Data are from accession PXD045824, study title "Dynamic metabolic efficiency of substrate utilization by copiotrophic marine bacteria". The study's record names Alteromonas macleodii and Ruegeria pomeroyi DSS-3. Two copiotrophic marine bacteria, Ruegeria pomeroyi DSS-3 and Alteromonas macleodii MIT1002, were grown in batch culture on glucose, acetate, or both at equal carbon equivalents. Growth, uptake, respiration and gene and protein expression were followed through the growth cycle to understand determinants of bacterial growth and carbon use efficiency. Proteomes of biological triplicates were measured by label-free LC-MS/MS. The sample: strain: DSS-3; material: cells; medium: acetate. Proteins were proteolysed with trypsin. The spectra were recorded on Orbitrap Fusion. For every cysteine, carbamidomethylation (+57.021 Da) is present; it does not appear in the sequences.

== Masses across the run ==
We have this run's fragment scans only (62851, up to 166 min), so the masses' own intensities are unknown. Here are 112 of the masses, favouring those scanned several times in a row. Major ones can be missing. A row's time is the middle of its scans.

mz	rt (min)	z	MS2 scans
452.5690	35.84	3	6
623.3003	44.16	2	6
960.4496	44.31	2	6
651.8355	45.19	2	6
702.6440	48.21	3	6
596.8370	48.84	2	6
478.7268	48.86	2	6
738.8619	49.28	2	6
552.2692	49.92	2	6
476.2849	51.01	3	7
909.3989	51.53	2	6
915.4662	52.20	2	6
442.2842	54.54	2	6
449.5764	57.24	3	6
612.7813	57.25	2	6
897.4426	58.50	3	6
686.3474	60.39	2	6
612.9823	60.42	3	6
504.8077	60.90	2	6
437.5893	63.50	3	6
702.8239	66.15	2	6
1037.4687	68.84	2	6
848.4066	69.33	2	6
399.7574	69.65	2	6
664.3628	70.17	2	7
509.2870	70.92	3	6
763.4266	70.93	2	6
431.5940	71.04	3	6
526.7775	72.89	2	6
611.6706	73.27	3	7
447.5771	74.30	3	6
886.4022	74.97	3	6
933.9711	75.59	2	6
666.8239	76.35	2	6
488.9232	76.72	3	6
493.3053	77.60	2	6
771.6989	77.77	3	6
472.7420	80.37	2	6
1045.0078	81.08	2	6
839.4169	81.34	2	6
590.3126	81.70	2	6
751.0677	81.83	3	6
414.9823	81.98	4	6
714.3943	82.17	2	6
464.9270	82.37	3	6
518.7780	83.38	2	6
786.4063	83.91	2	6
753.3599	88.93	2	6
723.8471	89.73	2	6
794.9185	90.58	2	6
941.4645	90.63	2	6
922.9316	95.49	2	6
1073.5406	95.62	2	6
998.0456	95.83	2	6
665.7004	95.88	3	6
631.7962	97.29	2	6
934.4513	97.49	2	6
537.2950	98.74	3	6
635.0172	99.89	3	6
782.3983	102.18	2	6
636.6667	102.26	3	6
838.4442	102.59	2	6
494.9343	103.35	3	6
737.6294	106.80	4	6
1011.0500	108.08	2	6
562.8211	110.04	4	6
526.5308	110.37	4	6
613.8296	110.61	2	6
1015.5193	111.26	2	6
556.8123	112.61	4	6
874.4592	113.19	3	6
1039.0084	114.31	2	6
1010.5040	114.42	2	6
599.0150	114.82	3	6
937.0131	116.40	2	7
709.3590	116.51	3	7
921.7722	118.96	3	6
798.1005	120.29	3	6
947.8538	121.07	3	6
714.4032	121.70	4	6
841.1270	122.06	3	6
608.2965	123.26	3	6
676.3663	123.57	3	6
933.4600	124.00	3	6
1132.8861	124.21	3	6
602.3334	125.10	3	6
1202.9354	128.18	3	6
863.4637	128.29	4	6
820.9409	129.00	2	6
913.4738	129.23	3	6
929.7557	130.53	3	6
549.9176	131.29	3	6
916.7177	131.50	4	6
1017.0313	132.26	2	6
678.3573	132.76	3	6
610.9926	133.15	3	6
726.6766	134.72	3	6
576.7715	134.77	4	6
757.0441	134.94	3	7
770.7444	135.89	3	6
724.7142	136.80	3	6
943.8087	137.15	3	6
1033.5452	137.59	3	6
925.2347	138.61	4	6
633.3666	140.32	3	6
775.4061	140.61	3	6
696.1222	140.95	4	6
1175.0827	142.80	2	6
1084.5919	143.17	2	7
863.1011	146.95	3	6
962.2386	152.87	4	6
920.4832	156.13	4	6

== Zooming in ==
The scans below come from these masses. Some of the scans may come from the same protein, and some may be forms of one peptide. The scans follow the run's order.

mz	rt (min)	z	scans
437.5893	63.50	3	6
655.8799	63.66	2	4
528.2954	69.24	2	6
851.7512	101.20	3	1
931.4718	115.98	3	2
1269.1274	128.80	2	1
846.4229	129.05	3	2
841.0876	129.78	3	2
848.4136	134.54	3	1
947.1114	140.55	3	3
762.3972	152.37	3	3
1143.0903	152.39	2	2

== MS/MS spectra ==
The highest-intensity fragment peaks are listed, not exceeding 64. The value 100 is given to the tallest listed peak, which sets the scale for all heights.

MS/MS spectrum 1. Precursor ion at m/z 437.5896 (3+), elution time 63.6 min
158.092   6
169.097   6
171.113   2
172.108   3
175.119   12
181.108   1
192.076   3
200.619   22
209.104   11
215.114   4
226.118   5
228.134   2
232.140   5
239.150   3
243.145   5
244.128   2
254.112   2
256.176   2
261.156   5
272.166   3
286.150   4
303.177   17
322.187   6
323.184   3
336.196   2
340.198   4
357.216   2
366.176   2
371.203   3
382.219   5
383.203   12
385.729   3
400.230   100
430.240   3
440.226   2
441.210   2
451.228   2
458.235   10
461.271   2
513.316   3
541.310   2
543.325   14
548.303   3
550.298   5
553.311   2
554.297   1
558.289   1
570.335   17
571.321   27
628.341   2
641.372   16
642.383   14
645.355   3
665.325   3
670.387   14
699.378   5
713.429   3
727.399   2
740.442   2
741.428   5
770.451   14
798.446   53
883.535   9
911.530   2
Sequences that fit: {"VRDSIVAGIPAGR": "confident"}
Fragment assignments: 400.230 = y4 | 798.446 = b8 | 571.321 = b5 | 200.619 = y4^2+ | 570.335 = y6 | 303.177 = y3 | 641.372 = y7 | 670.387 = b6 | 543.325 = a5 | 770.451 = a8 | 175.119 = y1 | 383.203 = y4-NH3 | 458.235 = b4 | 883.535 = a9 | 169.097 = internal PA | 158.092 = y1-NH3 | 226.118 = internal PAG | 382.219 = y4-H2O | 232.140 = y2 | 741.428 = b7 | 286.150 = y3-NH3 | 215.114 = y2-NH3 | 239.150 = b2-NH3 | 713.429 = a7 | 513.316 = y5 | 371.203 = b3 | 430.240 = a4 | 911.530 = b9 | 256.176 = b2 | 740.442 = y8 | 171.113 = internal VA | 553.311 = b5-H2O | 228.134 = internal VAG | 441.210 = b4-NH3 | 440.226 = b4-H2O | 554.297 = b5-NH3

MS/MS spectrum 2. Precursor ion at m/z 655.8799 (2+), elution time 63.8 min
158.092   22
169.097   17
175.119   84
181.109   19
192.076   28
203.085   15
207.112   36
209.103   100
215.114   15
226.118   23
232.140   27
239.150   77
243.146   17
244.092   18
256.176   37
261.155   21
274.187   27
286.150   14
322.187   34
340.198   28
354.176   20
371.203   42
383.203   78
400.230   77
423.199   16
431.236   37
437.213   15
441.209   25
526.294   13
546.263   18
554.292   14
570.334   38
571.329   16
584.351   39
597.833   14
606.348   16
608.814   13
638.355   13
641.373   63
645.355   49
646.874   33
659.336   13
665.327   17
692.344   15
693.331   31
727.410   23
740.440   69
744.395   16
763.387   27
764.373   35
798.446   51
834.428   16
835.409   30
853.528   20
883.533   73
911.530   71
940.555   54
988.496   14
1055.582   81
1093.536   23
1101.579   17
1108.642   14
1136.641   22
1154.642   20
Same neutral mass as scan 1, in a different charge state and at about the same time. Shared peaks include that scan's b8, b9, y1, y2, y4, y6, y7 and y8.
Sequences that fit: {"VRDSIVAGIPAGR": "confident"}
Fragment assignments: 175.119 = y1 | 1055.582 = y11 | 383.203 = y4-NH3 | 400.230 = y4 | 239.150 = b2-NH3 | 883.533 = a9 | 911.530 = b9 | 740.440 = y8 | 641.373 = y7 | 940.555 = y10 | 798.446 = b8 | 371.203 = b3 | 570.334 = y6 | 256.176 = b2 | 646.874 = precursor-H2O^2+ | 232.140 = y2 | 441.209 = b4-NH3 | 226.118 = internal PAG | 158.092 = y1-NH3 | 1136.641 = b12 | 354.176 = b3-NH3 | 853.528 = y9 | 169.097 = internal PA | 606.348 = y12^2+ | 215.114 = y2-NH3 | 1108.642 = a12 | 286.150 = y3-NH3 | 554.292 = b5-NH3 | 597.833 = y12-NH3^2+

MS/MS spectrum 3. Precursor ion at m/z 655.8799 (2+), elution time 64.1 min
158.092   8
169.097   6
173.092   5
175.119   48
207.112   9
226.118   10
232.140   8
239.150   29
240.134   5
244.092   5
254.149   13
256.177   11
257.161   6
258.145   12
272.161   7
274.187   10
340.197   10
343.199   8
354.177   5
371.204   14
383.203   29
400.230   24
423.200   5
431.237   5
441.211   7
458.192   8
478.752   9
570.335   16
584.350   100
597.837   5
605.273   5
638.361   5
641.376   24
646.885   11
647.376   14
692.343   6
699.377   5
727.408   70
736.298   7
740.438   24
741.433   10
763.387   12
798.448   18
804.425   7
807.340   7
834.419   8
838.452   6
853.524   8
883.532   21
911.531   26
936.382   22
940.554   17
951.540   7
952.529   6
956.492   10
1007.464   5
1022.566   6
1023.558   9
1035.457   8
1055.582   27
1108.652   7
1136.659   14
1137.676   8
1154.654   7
The same precursor as scan 2 and at about the same time. The peaks in common include scan 2's y2, y4, y6, y7, y8, y9, y10 and y11.
Sequences that fit: {"VRDSIVAGIPAGR": "confident"}
Fragment assignments: 175.119 = y1 | 239.150 = b2-NH3 | 383.203 = y4-NH3 | 1055.582 = y11 | 911.531 = b9 | 400.230 = y4 | 740.438 = y8 | 641.376 = y7 | 883.532 = a9 | 798.448 = b8 | 940.554 = y10 | 570.335 = y6 | 371.204 = b3 | 256.177 = b2 | 741.433 = b7 | 226.118 = internal PAG | 232.140 = y2 | 158.092 = y1-NH3 | 853.524 = y9 | 441.211 = b4-NH3 | 169.097 = internal PA | 597.837 = y12-NH3^2+ | 354.177 = b3-NH3

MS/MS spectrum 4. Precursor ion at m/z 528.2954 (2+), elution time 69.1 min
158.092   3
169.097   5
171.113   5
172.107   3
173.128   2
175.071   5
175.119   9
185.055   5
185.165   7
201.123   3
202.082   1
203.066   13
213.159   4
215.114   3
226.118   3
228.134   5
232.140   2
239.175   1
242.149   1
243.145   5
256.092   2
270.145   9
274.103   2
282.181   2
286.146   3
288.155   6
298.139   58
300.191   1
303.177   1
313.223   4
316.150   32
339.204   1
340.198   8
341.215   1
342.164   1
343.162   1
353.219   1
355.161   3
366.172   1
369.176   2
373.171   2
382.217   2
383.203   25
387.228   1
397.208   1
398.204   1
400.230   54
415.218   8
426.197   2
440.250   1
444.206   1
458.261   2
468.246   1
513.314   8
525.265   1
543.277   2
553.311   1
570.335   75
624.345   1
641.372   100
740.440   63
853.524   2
Compared with scan 2, this peptide measures about 255.17 Da lighter. Shared peaks include that scan's y1, y2, y4, y6, y7, y8 and y9. Shifted by that mass: that scan's b8 to 543.277 (b6 here).
Sequences that fit: {"DSIVAGIPAGR": "confident"}
Fragment assignments: 641.372 = y7 | 570.335 = y6 | 740.440 = y8 | 298.139 = b3-H2O | 400.230 = y4 | 316.150 = b3 | 383.203 = y4-NH3 | 203.066 = b2 | 175.119 = y1 | 513.314 = y5 | 415.218 = b4 | 185.165 = internal IV-CO | 288.155 = a3 | 175.071 = a2 | 185.055 = b2-H2O | 228.134 = internal VAG | 169.097 = internal PA | 171.113 = internal VA | 213.159 = internal IV | 226.118 = internal PAG | 201.123 = internal SI | 158.092 = y1-NH3 | 215.114 = y2-NH3 | 173.128 = internal SI-CO | 853.524 = y9 | 382.217 = y4-H2O | 232.140 = y2 | 282.181 = internal IPA | 543.277 = b6 | 525.265 = b6-H2O | 397.208 = b4-H2O | 341.215 = internal IVAG | 303.177 = y3 | 300.191 = internal SIV | 468.246 = b5-H2O | 624.345 = y7-NH3 | 339.204 = internal AGIP | 242.149 = internal AGI | 553.311 = y6-NH3

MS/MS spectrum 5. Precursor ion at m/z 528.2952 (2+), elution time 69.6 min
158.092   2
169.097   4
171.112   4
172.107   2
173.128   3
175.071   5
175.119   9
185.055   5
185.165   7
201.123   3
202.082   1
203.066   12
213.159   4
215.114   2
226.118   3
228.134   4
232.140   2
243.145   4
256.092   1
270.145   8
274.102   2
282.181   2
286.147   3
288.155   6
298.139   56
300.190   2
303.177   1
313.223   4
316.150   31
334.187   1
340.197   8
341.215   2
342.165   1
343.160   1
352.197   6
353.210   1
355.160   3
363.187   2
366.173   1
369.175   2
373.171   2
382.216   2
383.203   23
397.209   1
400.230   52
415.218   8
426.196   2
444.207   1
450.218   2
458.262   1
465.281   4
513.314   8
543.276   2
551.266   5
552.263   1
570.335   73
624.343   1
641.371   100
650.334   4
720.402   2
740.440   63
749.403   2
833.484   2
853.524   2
Same precursor as scan 4. Shared peaks include scan 4's y2, y3, y4, y5, y6, y7, y8 and y9.
Sequences that fit: {"DSIVAGIPAGR": "confident"}
Fragment assignments: 641.371 = y7 | 570.335 = y6 | 740.440 = y8 | 298.139 = b3-H2O | 400.230 = y4 | 316.150 = b3 | 383.203 = y4-NH3 | 203.066 = b2 | 175.119 = y1 | 513.314 = y5 | 415.218 = b4 | 185.165 = internal IV-CO | 288.155 = a3 | 175.071 = a2 | 185.055 = b2-H2O | 171.112 = internal VA | 169.097 = internal PA | 228.134 = internal VAG | 213.159 = internal IV | 201.123 = internal SI | 226.118 = internal PAG | 286.147 = y3-NH3 | 173.128 = internal SI-CO | 158.092 = y1-NH3 | 382.216 = y4-H2O | 853.524 = y9 | 215.114 = y2-NH3 | 282.181 = internal IPA | 300.190 = internal SIV | 341.215 = internal IVAG | 232.140 = y2 | 543.276 = b6 | 303.177 = y3 | 397.209 = b4-H2O | 624.343 = y7-NH3
Further peaks fit a co-eluting peptide: ITHIPTGIVVTSSEK [z=3] - 352.197 = b3 | 363.187 = y3 | 450.218 = y4 | 465.281 = b4 | 551.266 = y5 | 650.334 = y6 | 720.402 = b7 | 749.403 = y7 | 833.484 = b8

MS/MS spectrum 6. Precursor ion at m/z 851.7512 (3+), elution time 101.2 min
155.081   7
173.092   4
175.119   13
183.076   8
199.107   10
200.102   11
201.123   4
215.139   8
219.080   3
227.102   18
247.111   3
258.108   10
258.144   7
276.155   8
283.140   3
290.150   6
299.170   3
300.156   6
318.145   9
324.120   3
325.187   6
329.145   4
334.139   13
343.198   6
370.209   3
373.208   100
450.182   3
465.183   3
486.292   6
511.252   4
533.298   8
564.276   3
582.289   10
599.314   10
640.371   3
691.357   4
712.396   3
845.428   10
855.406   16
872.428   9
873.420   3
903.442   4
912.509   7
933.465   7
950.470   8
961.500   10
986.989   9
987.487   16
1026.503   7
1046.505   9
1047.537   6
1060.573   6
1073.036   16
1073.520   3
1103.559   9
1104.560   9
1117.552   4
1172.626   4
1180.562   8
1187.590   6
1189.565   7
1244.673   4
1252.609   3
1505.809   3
Sequences that fit: {"AGITANAICPGYIATEM(ox)VM(ox)AIPEK": "probable"}
Fragment assignments: 373.208 = y3 | 227.102 = internal PE | 855.406 = b9-NH3 | 199.107 = internal PE-CO | 582.289 = b7-NH3 | 599.314 = b7 | 872.428 = b9 | 318.145 = internal PGY | 276.155 = y2 | 950.470 = y8 | 215.139 = internal IT | 1180.562 = y10 | 1189.565 = b12 | 155.081 = internal PG | 258.144 = y2-H2O | 1026.503 = b11 | 343.198 = b4 | 325.187 = b4-H2O | 486.292 = y4 | 1187.590 = y11-CH4SO | 511.252 = b6-NH3 | 173.092 = internal TA | 219.080 = internal M(ox)A | 370.209 = internal ANAI | 712.396 = b8 | 247.111 = internal M(ox)V | 299.170 = internal NAI | 465.183 = internal M(ox)VM(ox)A

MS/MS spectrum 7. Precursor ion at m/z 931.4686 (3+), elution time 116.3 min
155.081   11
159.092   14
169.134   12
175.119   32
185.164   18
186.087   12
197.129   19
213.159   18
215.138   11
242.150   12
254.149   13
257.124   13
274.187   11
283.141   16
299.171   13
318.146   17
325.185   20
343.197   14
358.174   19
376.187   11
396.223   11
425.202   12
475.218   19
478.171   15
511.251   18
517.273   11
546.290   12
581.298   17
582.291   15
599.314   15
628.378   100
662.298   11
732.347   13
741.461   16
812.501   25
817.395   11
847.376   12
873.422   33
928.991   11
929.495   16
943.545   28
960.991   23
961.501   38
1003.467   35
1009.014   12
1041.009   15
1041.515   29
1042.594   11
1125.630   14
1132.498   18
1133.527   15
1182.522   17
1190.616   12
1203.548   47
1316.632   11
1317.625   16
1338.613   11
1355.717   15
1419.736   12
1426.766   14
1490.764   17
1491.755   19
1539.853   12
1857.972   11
Relative to scan 6, the neutral mass is about 239.15 Da heavier. Shared peaks include that scan's b4 and b7. Moved by the same mass: scan 6's y10 to 1419.736 (y12 here).
Sequences that fit: {"AGITANAICPGYIATEM(ox)VMAIPEKVR": "probable"}
Fragment assignments: 628.378 = y5 | 961.501 = y17^2+ 13C | 175.119 = y1 | 1041.515 = y18^2+ 13C | 943.545 = y8 | 812.501 = y7 | 960.991 = y17^2+ | 325.185 = b4-H2O | 358.174 = internal TANA | 1491.755 = y13 13C | 511.251 = b6-NH3 | 318.146 = internal PGY | 1490.764 = y13 | 581.298 = b7-H2O | 741.461 = y6 | 1041.009 = y18^2+ | 599.314 = b7 | 582.291 = b7-NH3 | 478.171 = internal CPGY | 343.197 = b4 | 1426.766 = y13-CH4SO | 257.124 = internal ANA | 299.171 = internal NAI | 1419.736 = y12 | 1539.853 = y14-CH4SO | 242.150 = b3 | 1009.014 = y18-CH4SO^2+ | 1042.594 = y9 | 396.223 = b5-H2O | 274.187 = y2

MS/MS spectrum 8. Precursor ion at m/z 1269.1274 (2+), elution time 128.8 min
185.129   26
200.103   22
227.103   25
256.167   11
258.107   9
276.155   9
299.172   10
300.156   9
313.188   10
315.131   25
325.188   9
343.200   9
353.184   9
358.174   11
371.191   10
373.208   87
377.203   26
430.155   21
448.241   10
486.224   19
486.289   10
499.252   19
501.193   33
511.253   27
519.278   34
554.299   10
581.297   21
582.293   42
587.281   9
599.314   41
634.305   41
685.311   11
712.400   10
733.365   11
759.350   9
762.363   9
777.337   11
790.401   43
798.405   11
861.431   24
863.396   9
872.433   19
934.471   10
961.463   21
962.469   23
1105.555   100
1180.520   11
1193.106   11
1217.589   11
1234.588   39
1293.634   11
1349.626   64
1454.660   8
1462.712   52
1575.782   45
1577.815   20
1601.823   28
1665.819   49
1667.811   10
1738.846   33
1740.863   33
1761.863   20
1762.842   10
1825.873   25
Relative to scan 6, the neutral mass is about 15.99 Da lighter. Recurring here: scan 6's b4, b7, b8, b9, y2, y3 and y4. Moved by the same mass: scan 6's y8 to 934.471.
Sequences that fit: {"AGITANAICPGYIATEMVM(ox)AIPEK": "possible", "AGITANAICPGYIATEM(ox)VMAIPEK": "possible"}
Same sequence; the site is what is uncertain.
Fragment assignments (top candidate): 373.208 = y3 | 1665.819 = y15 | 582.293 = b7-NH3 | 599.314 = b7 | 1601.823 = y15-CH4SO | 511.253 = b6-NH3 | 1825.873 = y16 | 961.463 = y17-NH3^2+ | 581.297 = b7-H2O | 1761.863 = y16-CH4SO | 872.433 = b9 | 358.174 = internal TANA | 1217.589 = y11-H2O | 934.471 = y8 | 486.289 = y4 | 712.400 = b8 | 299.172 = internal NAI | 276.155 = y2 | 325.188 = b4-H2O | 343.200 = b4
Further peaks fit a co-eluting peptide: ALAQDADLYLLDEPFAGVDAATEK [z=2] - 185.129 = b2 | 256.167 = b3 | 377.203 = y3 | 448.241 = y4 | 499.252 = b5 | 519.278 = y5 | 634.305 = y6 | 685.311 = b7 | 798.405 = b8 | 861.431 = y9 | 1105.555 = y11 | 1234.588 = y12 | 1349.626 = y13 | 1462.712 = y14 | 1575.782 = y15 | 1738.846 = y16

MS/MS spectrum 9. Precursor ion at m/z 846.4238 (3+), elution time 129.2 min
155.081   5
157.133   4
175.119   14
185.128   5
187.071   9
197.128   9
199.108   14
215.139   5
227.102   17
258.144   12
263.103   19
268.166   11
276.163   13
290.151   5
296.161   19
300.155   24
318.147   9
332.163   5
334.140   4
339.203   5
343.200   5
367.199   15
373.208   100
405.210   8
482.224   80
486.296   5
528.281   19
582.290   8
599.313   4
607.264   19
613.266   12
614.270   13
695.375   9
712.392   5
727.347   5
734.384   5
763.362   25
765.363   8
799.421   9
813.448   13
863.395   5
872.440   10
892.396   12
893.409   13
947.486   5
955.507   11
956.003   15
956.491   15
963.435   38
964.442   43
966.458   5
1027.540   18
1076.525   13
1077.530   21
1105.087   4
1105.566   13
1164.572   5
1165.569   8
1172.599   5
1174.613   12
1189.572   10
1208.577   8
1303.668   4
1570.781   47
Sequences that fit: {"AGITANAICPGYIATEM(ox)VMAIPEK": "possible", "AGITANAICPGYIATEMVM(ox)AIPEK": "possible"}
Same sequence; the site is what is uncertain.
Fragment assignments (top candidate): 373.208 = y3 | 528.281 = b6 | 258.144 = y2-H2O | 872.440 = b9 | 1189.572 = b12 | 318.147 = internal PGY | 695.375 = b8-NH3 | 582.290 = b7-NH3 | 486.296 = y4 | 1164.572 = y10 | 343.200 = b4 | 599.313 = b7

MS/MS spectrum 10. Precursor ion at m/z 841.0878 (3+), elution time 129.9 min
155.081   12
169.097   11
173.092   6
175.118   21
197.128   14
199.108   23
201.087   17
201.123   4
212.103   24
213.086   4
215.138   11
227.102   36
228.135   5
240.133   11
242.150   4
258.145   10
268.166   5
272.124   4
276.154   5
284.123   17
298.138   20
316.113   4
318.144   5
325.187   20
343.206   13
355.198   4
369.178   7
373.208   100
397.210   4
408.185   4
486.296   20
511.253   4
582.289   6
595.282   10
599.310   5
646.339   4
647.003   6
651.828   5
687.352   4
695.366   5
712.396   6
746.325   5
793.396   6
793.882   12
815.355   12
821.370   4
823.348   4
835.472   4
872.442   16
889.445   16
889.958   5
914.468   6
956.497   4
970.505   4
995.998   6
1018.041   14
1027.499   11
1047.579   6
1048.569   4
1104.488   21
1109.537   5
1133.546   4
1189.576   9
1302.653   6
Against scan 6, the neutral mass is about 31.99 Da lighter. Recurring here: scan 6's b7, b8, b9, b12, y2, y3 and y4.
Sequences that fit: {"AGITANAICPGYIATEMVMAIPEK": "probable"}
Fragment assignments: 373.208 = y3 | 486.296 = y4 | 325.187 = b4-H2O | 872.442 = b9 | 258.145 = y2-H2O | 1189.576 = b12 | 712.396 = b8 | 582.289 = b7-NH3 | 1302.653 = b13 | 318.144 = internal PGY | 599.310 = b7 | 276.154 = y2 | 695.366 = b8-NH3 | 355.198 = y3-H2O | 242.150 = b3 | 511.253 = b6-NH3

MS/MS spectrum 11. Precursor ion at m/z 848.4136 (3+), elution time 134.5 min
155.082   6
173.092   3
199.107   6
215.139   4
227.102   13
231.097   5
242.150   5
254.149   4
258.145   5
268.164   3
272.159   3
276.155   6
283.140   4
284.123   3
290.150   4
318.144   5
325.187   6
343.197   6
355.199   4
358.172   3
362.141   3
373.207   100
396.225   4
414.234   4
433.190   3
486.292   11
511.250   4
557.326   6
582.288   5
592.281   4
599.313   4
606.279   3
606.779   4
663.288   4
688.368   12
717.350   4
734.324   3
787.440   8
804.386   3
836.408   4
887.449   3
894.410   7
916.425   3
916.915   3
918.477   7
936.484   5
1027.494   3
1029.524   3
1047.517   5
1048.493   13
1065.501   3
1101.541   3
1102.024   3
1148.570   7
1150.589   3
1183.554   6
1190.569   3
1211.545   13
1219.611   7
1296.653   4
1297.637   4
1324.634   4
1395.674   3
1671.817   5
Sequences that fit: no peptide assigned

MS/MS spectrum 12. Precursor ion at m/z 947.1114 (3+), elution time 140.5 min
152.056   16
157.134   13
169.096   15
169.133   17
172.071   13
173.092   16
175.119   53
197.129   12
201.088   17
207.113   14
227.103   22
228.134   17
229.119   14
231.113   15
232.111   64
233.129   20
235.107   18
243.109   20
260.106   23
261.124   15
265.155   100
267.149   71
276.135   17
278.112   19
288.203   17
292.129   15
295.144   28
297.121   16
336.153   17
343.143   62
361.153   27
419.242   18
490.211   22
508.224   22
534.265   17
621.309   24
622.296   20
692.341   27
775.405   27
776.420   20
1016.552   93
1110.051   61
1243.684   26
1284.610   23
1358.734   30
Sequences that fit: {"CVTFLASEDSGFINGSTISANGAQFFV": "possible"}
Fragment assignments: 265.155 = y2 | 232.111 = a2 | 343.143 = b3-H2O | 361.153 = b3 | 692.341 = b6 | 621.309 = b5 | 260.106 = b2 | 508.224 = b4 | 490.211 = b4-H2O | 243.109 = internal ANG | 292.129 = internal SGF
Further peaks fit a co-eluting peptide: YATAQNNLAGLLQDMLR [z=2] - 175.119 = y1 | 235.107 = b2 | 288.203 = y2 | 336.153 = b3 | 419.242 = y3 | 1016.552 = y9 | 1243.684 = y11

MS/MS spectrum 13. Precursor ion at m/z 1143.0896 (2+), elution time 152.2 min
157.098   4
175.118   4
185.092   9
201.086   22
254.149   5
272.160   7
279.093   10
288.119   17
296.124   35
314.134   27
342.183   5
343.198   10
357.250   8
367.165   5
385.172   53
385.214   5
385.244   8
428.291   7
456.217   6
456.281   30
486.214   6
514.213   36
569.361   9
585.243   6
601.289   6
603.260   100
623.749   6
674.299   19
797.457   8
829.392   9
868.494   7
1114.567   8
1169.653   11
Sequences that fit: {"ITGLLAPMLAGMIDTLAPSEAEA": "probable"}
Fragment assignments: 603.260 = y6 | 385.172 = internal APSE | 514.213 = internal PSEAE | 296.124 = internal PSE-H2O | 314.134 = internal PSE | 201.086 = y2-H2O | 674.299 = y7 | 288.119 = internal SEA | 569.361 = b6 | 385.244 = b4 | 797.457 = b8 | 357.250 = a4 | 272.160 = b3 | 342.183 = internal PML | 254.149 = b3-H2O

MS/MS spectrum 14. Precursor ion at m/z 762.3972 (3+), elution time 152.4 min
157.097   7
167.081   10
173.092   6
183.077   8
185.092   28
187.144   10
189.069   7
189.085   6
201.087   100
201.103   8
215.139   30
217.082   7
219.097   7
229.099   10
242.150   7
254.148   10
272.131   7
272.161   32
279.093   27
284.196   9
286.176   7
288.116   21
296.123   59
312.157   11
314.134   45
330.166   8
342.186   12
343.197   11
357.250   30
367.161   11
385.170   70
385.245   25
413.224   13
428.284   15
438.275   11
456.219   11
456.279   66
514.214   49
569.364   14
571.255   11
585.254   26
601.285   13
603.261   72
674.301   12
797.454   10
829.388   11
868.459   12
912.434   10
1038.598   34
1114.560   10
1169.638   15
The same neutral mass as scan 13, in a different charge state and at about the same time. Recurring here: that scan's b3, b4, b6, b8, y6 and y7.
Sequences that fit: {"ITGLLAPMLAGMIDTLAPSEAEA": "probable"}
Fragment assignments: 201.087 = y2-H2O | 603.261 = y6 | 385.170 = internal APSE | 296.123 = internal PSE-H2O | 514.214 = internal PSEAE | 314.134 = internal PSE | 1038.598 = b11 | 272.161 = b3 | 215.139 = b2 | 357.250 = a4 | 585.254 = y6-H2O | 385.245 = b4 | 288.116 = internal SEA | 1169.638 = b12 | 569.364 = b6 | 601.285 = internal PMLAGM | 342.186 = internal PML | 674.301 = y7 | 312.157 = internal IDT-H2O | 254.148 = b3-H2O | 187.144 = a2 | 797.454 = b8 | 284.196 = internal GLL | 330.166 = internal IDT | 286.176 = internal TLA | 242.150 = internal LAG | 219.097 = y2

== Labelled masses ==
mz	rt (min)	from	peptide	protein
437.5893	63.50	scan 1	VRDSIVAGIPAGR	phbB
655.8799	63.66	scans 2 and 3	VRDSIVAGIPAGR	phbB
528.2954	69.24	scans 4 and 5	DSIVAGIPAGR	phbB
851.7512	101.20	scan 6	AGITANAICPGYIATEM(ox)VM(ox)AIPEK	phbB
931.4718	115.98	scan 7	AGITANAICPGYIATEM(ox)VMAIPEKVR	phbB
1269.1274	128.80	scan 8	AGITANAICPGYIATEMVM(ox)AIPEK (site uncertain)	phbB
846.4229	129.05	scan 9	AGITANAICPGYIATEM(ox)VMAIPEK (site uncertain)	phbB
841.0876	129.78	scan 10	AGITANAICPGYIATEMVMAIPEK	phbB
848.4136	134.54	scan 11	not assigned	-
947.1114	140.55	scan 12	CVTFLASEDSGFINGSTISANGAQFFV (uncertain)	phbB, if the peptide is right
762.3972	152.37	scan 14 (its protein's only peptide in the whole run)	ITGLLAPMLAGMIDTLAPSEAEA	N-formylglutamate amidohydrolase family protein (Q5LQ92) (rests on one peptide)
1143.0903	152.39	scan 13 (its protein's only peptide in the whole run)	ITGLLAPMLAGMIDTLAPSEAEA	N-formylglutamate amidohydrolase family protein (Q5LQ92) (rests on one peptide)

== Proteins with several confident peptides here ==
- Scans 1, 2, 3, 4, 5, 6, 7, 8, 9 and 10: 4 peptides of Acetoacetyl-CoA reductase (phbB, Q5LXA9). These scans cover residues 168-204 of its 240 residues. Scan 12 may belong here too.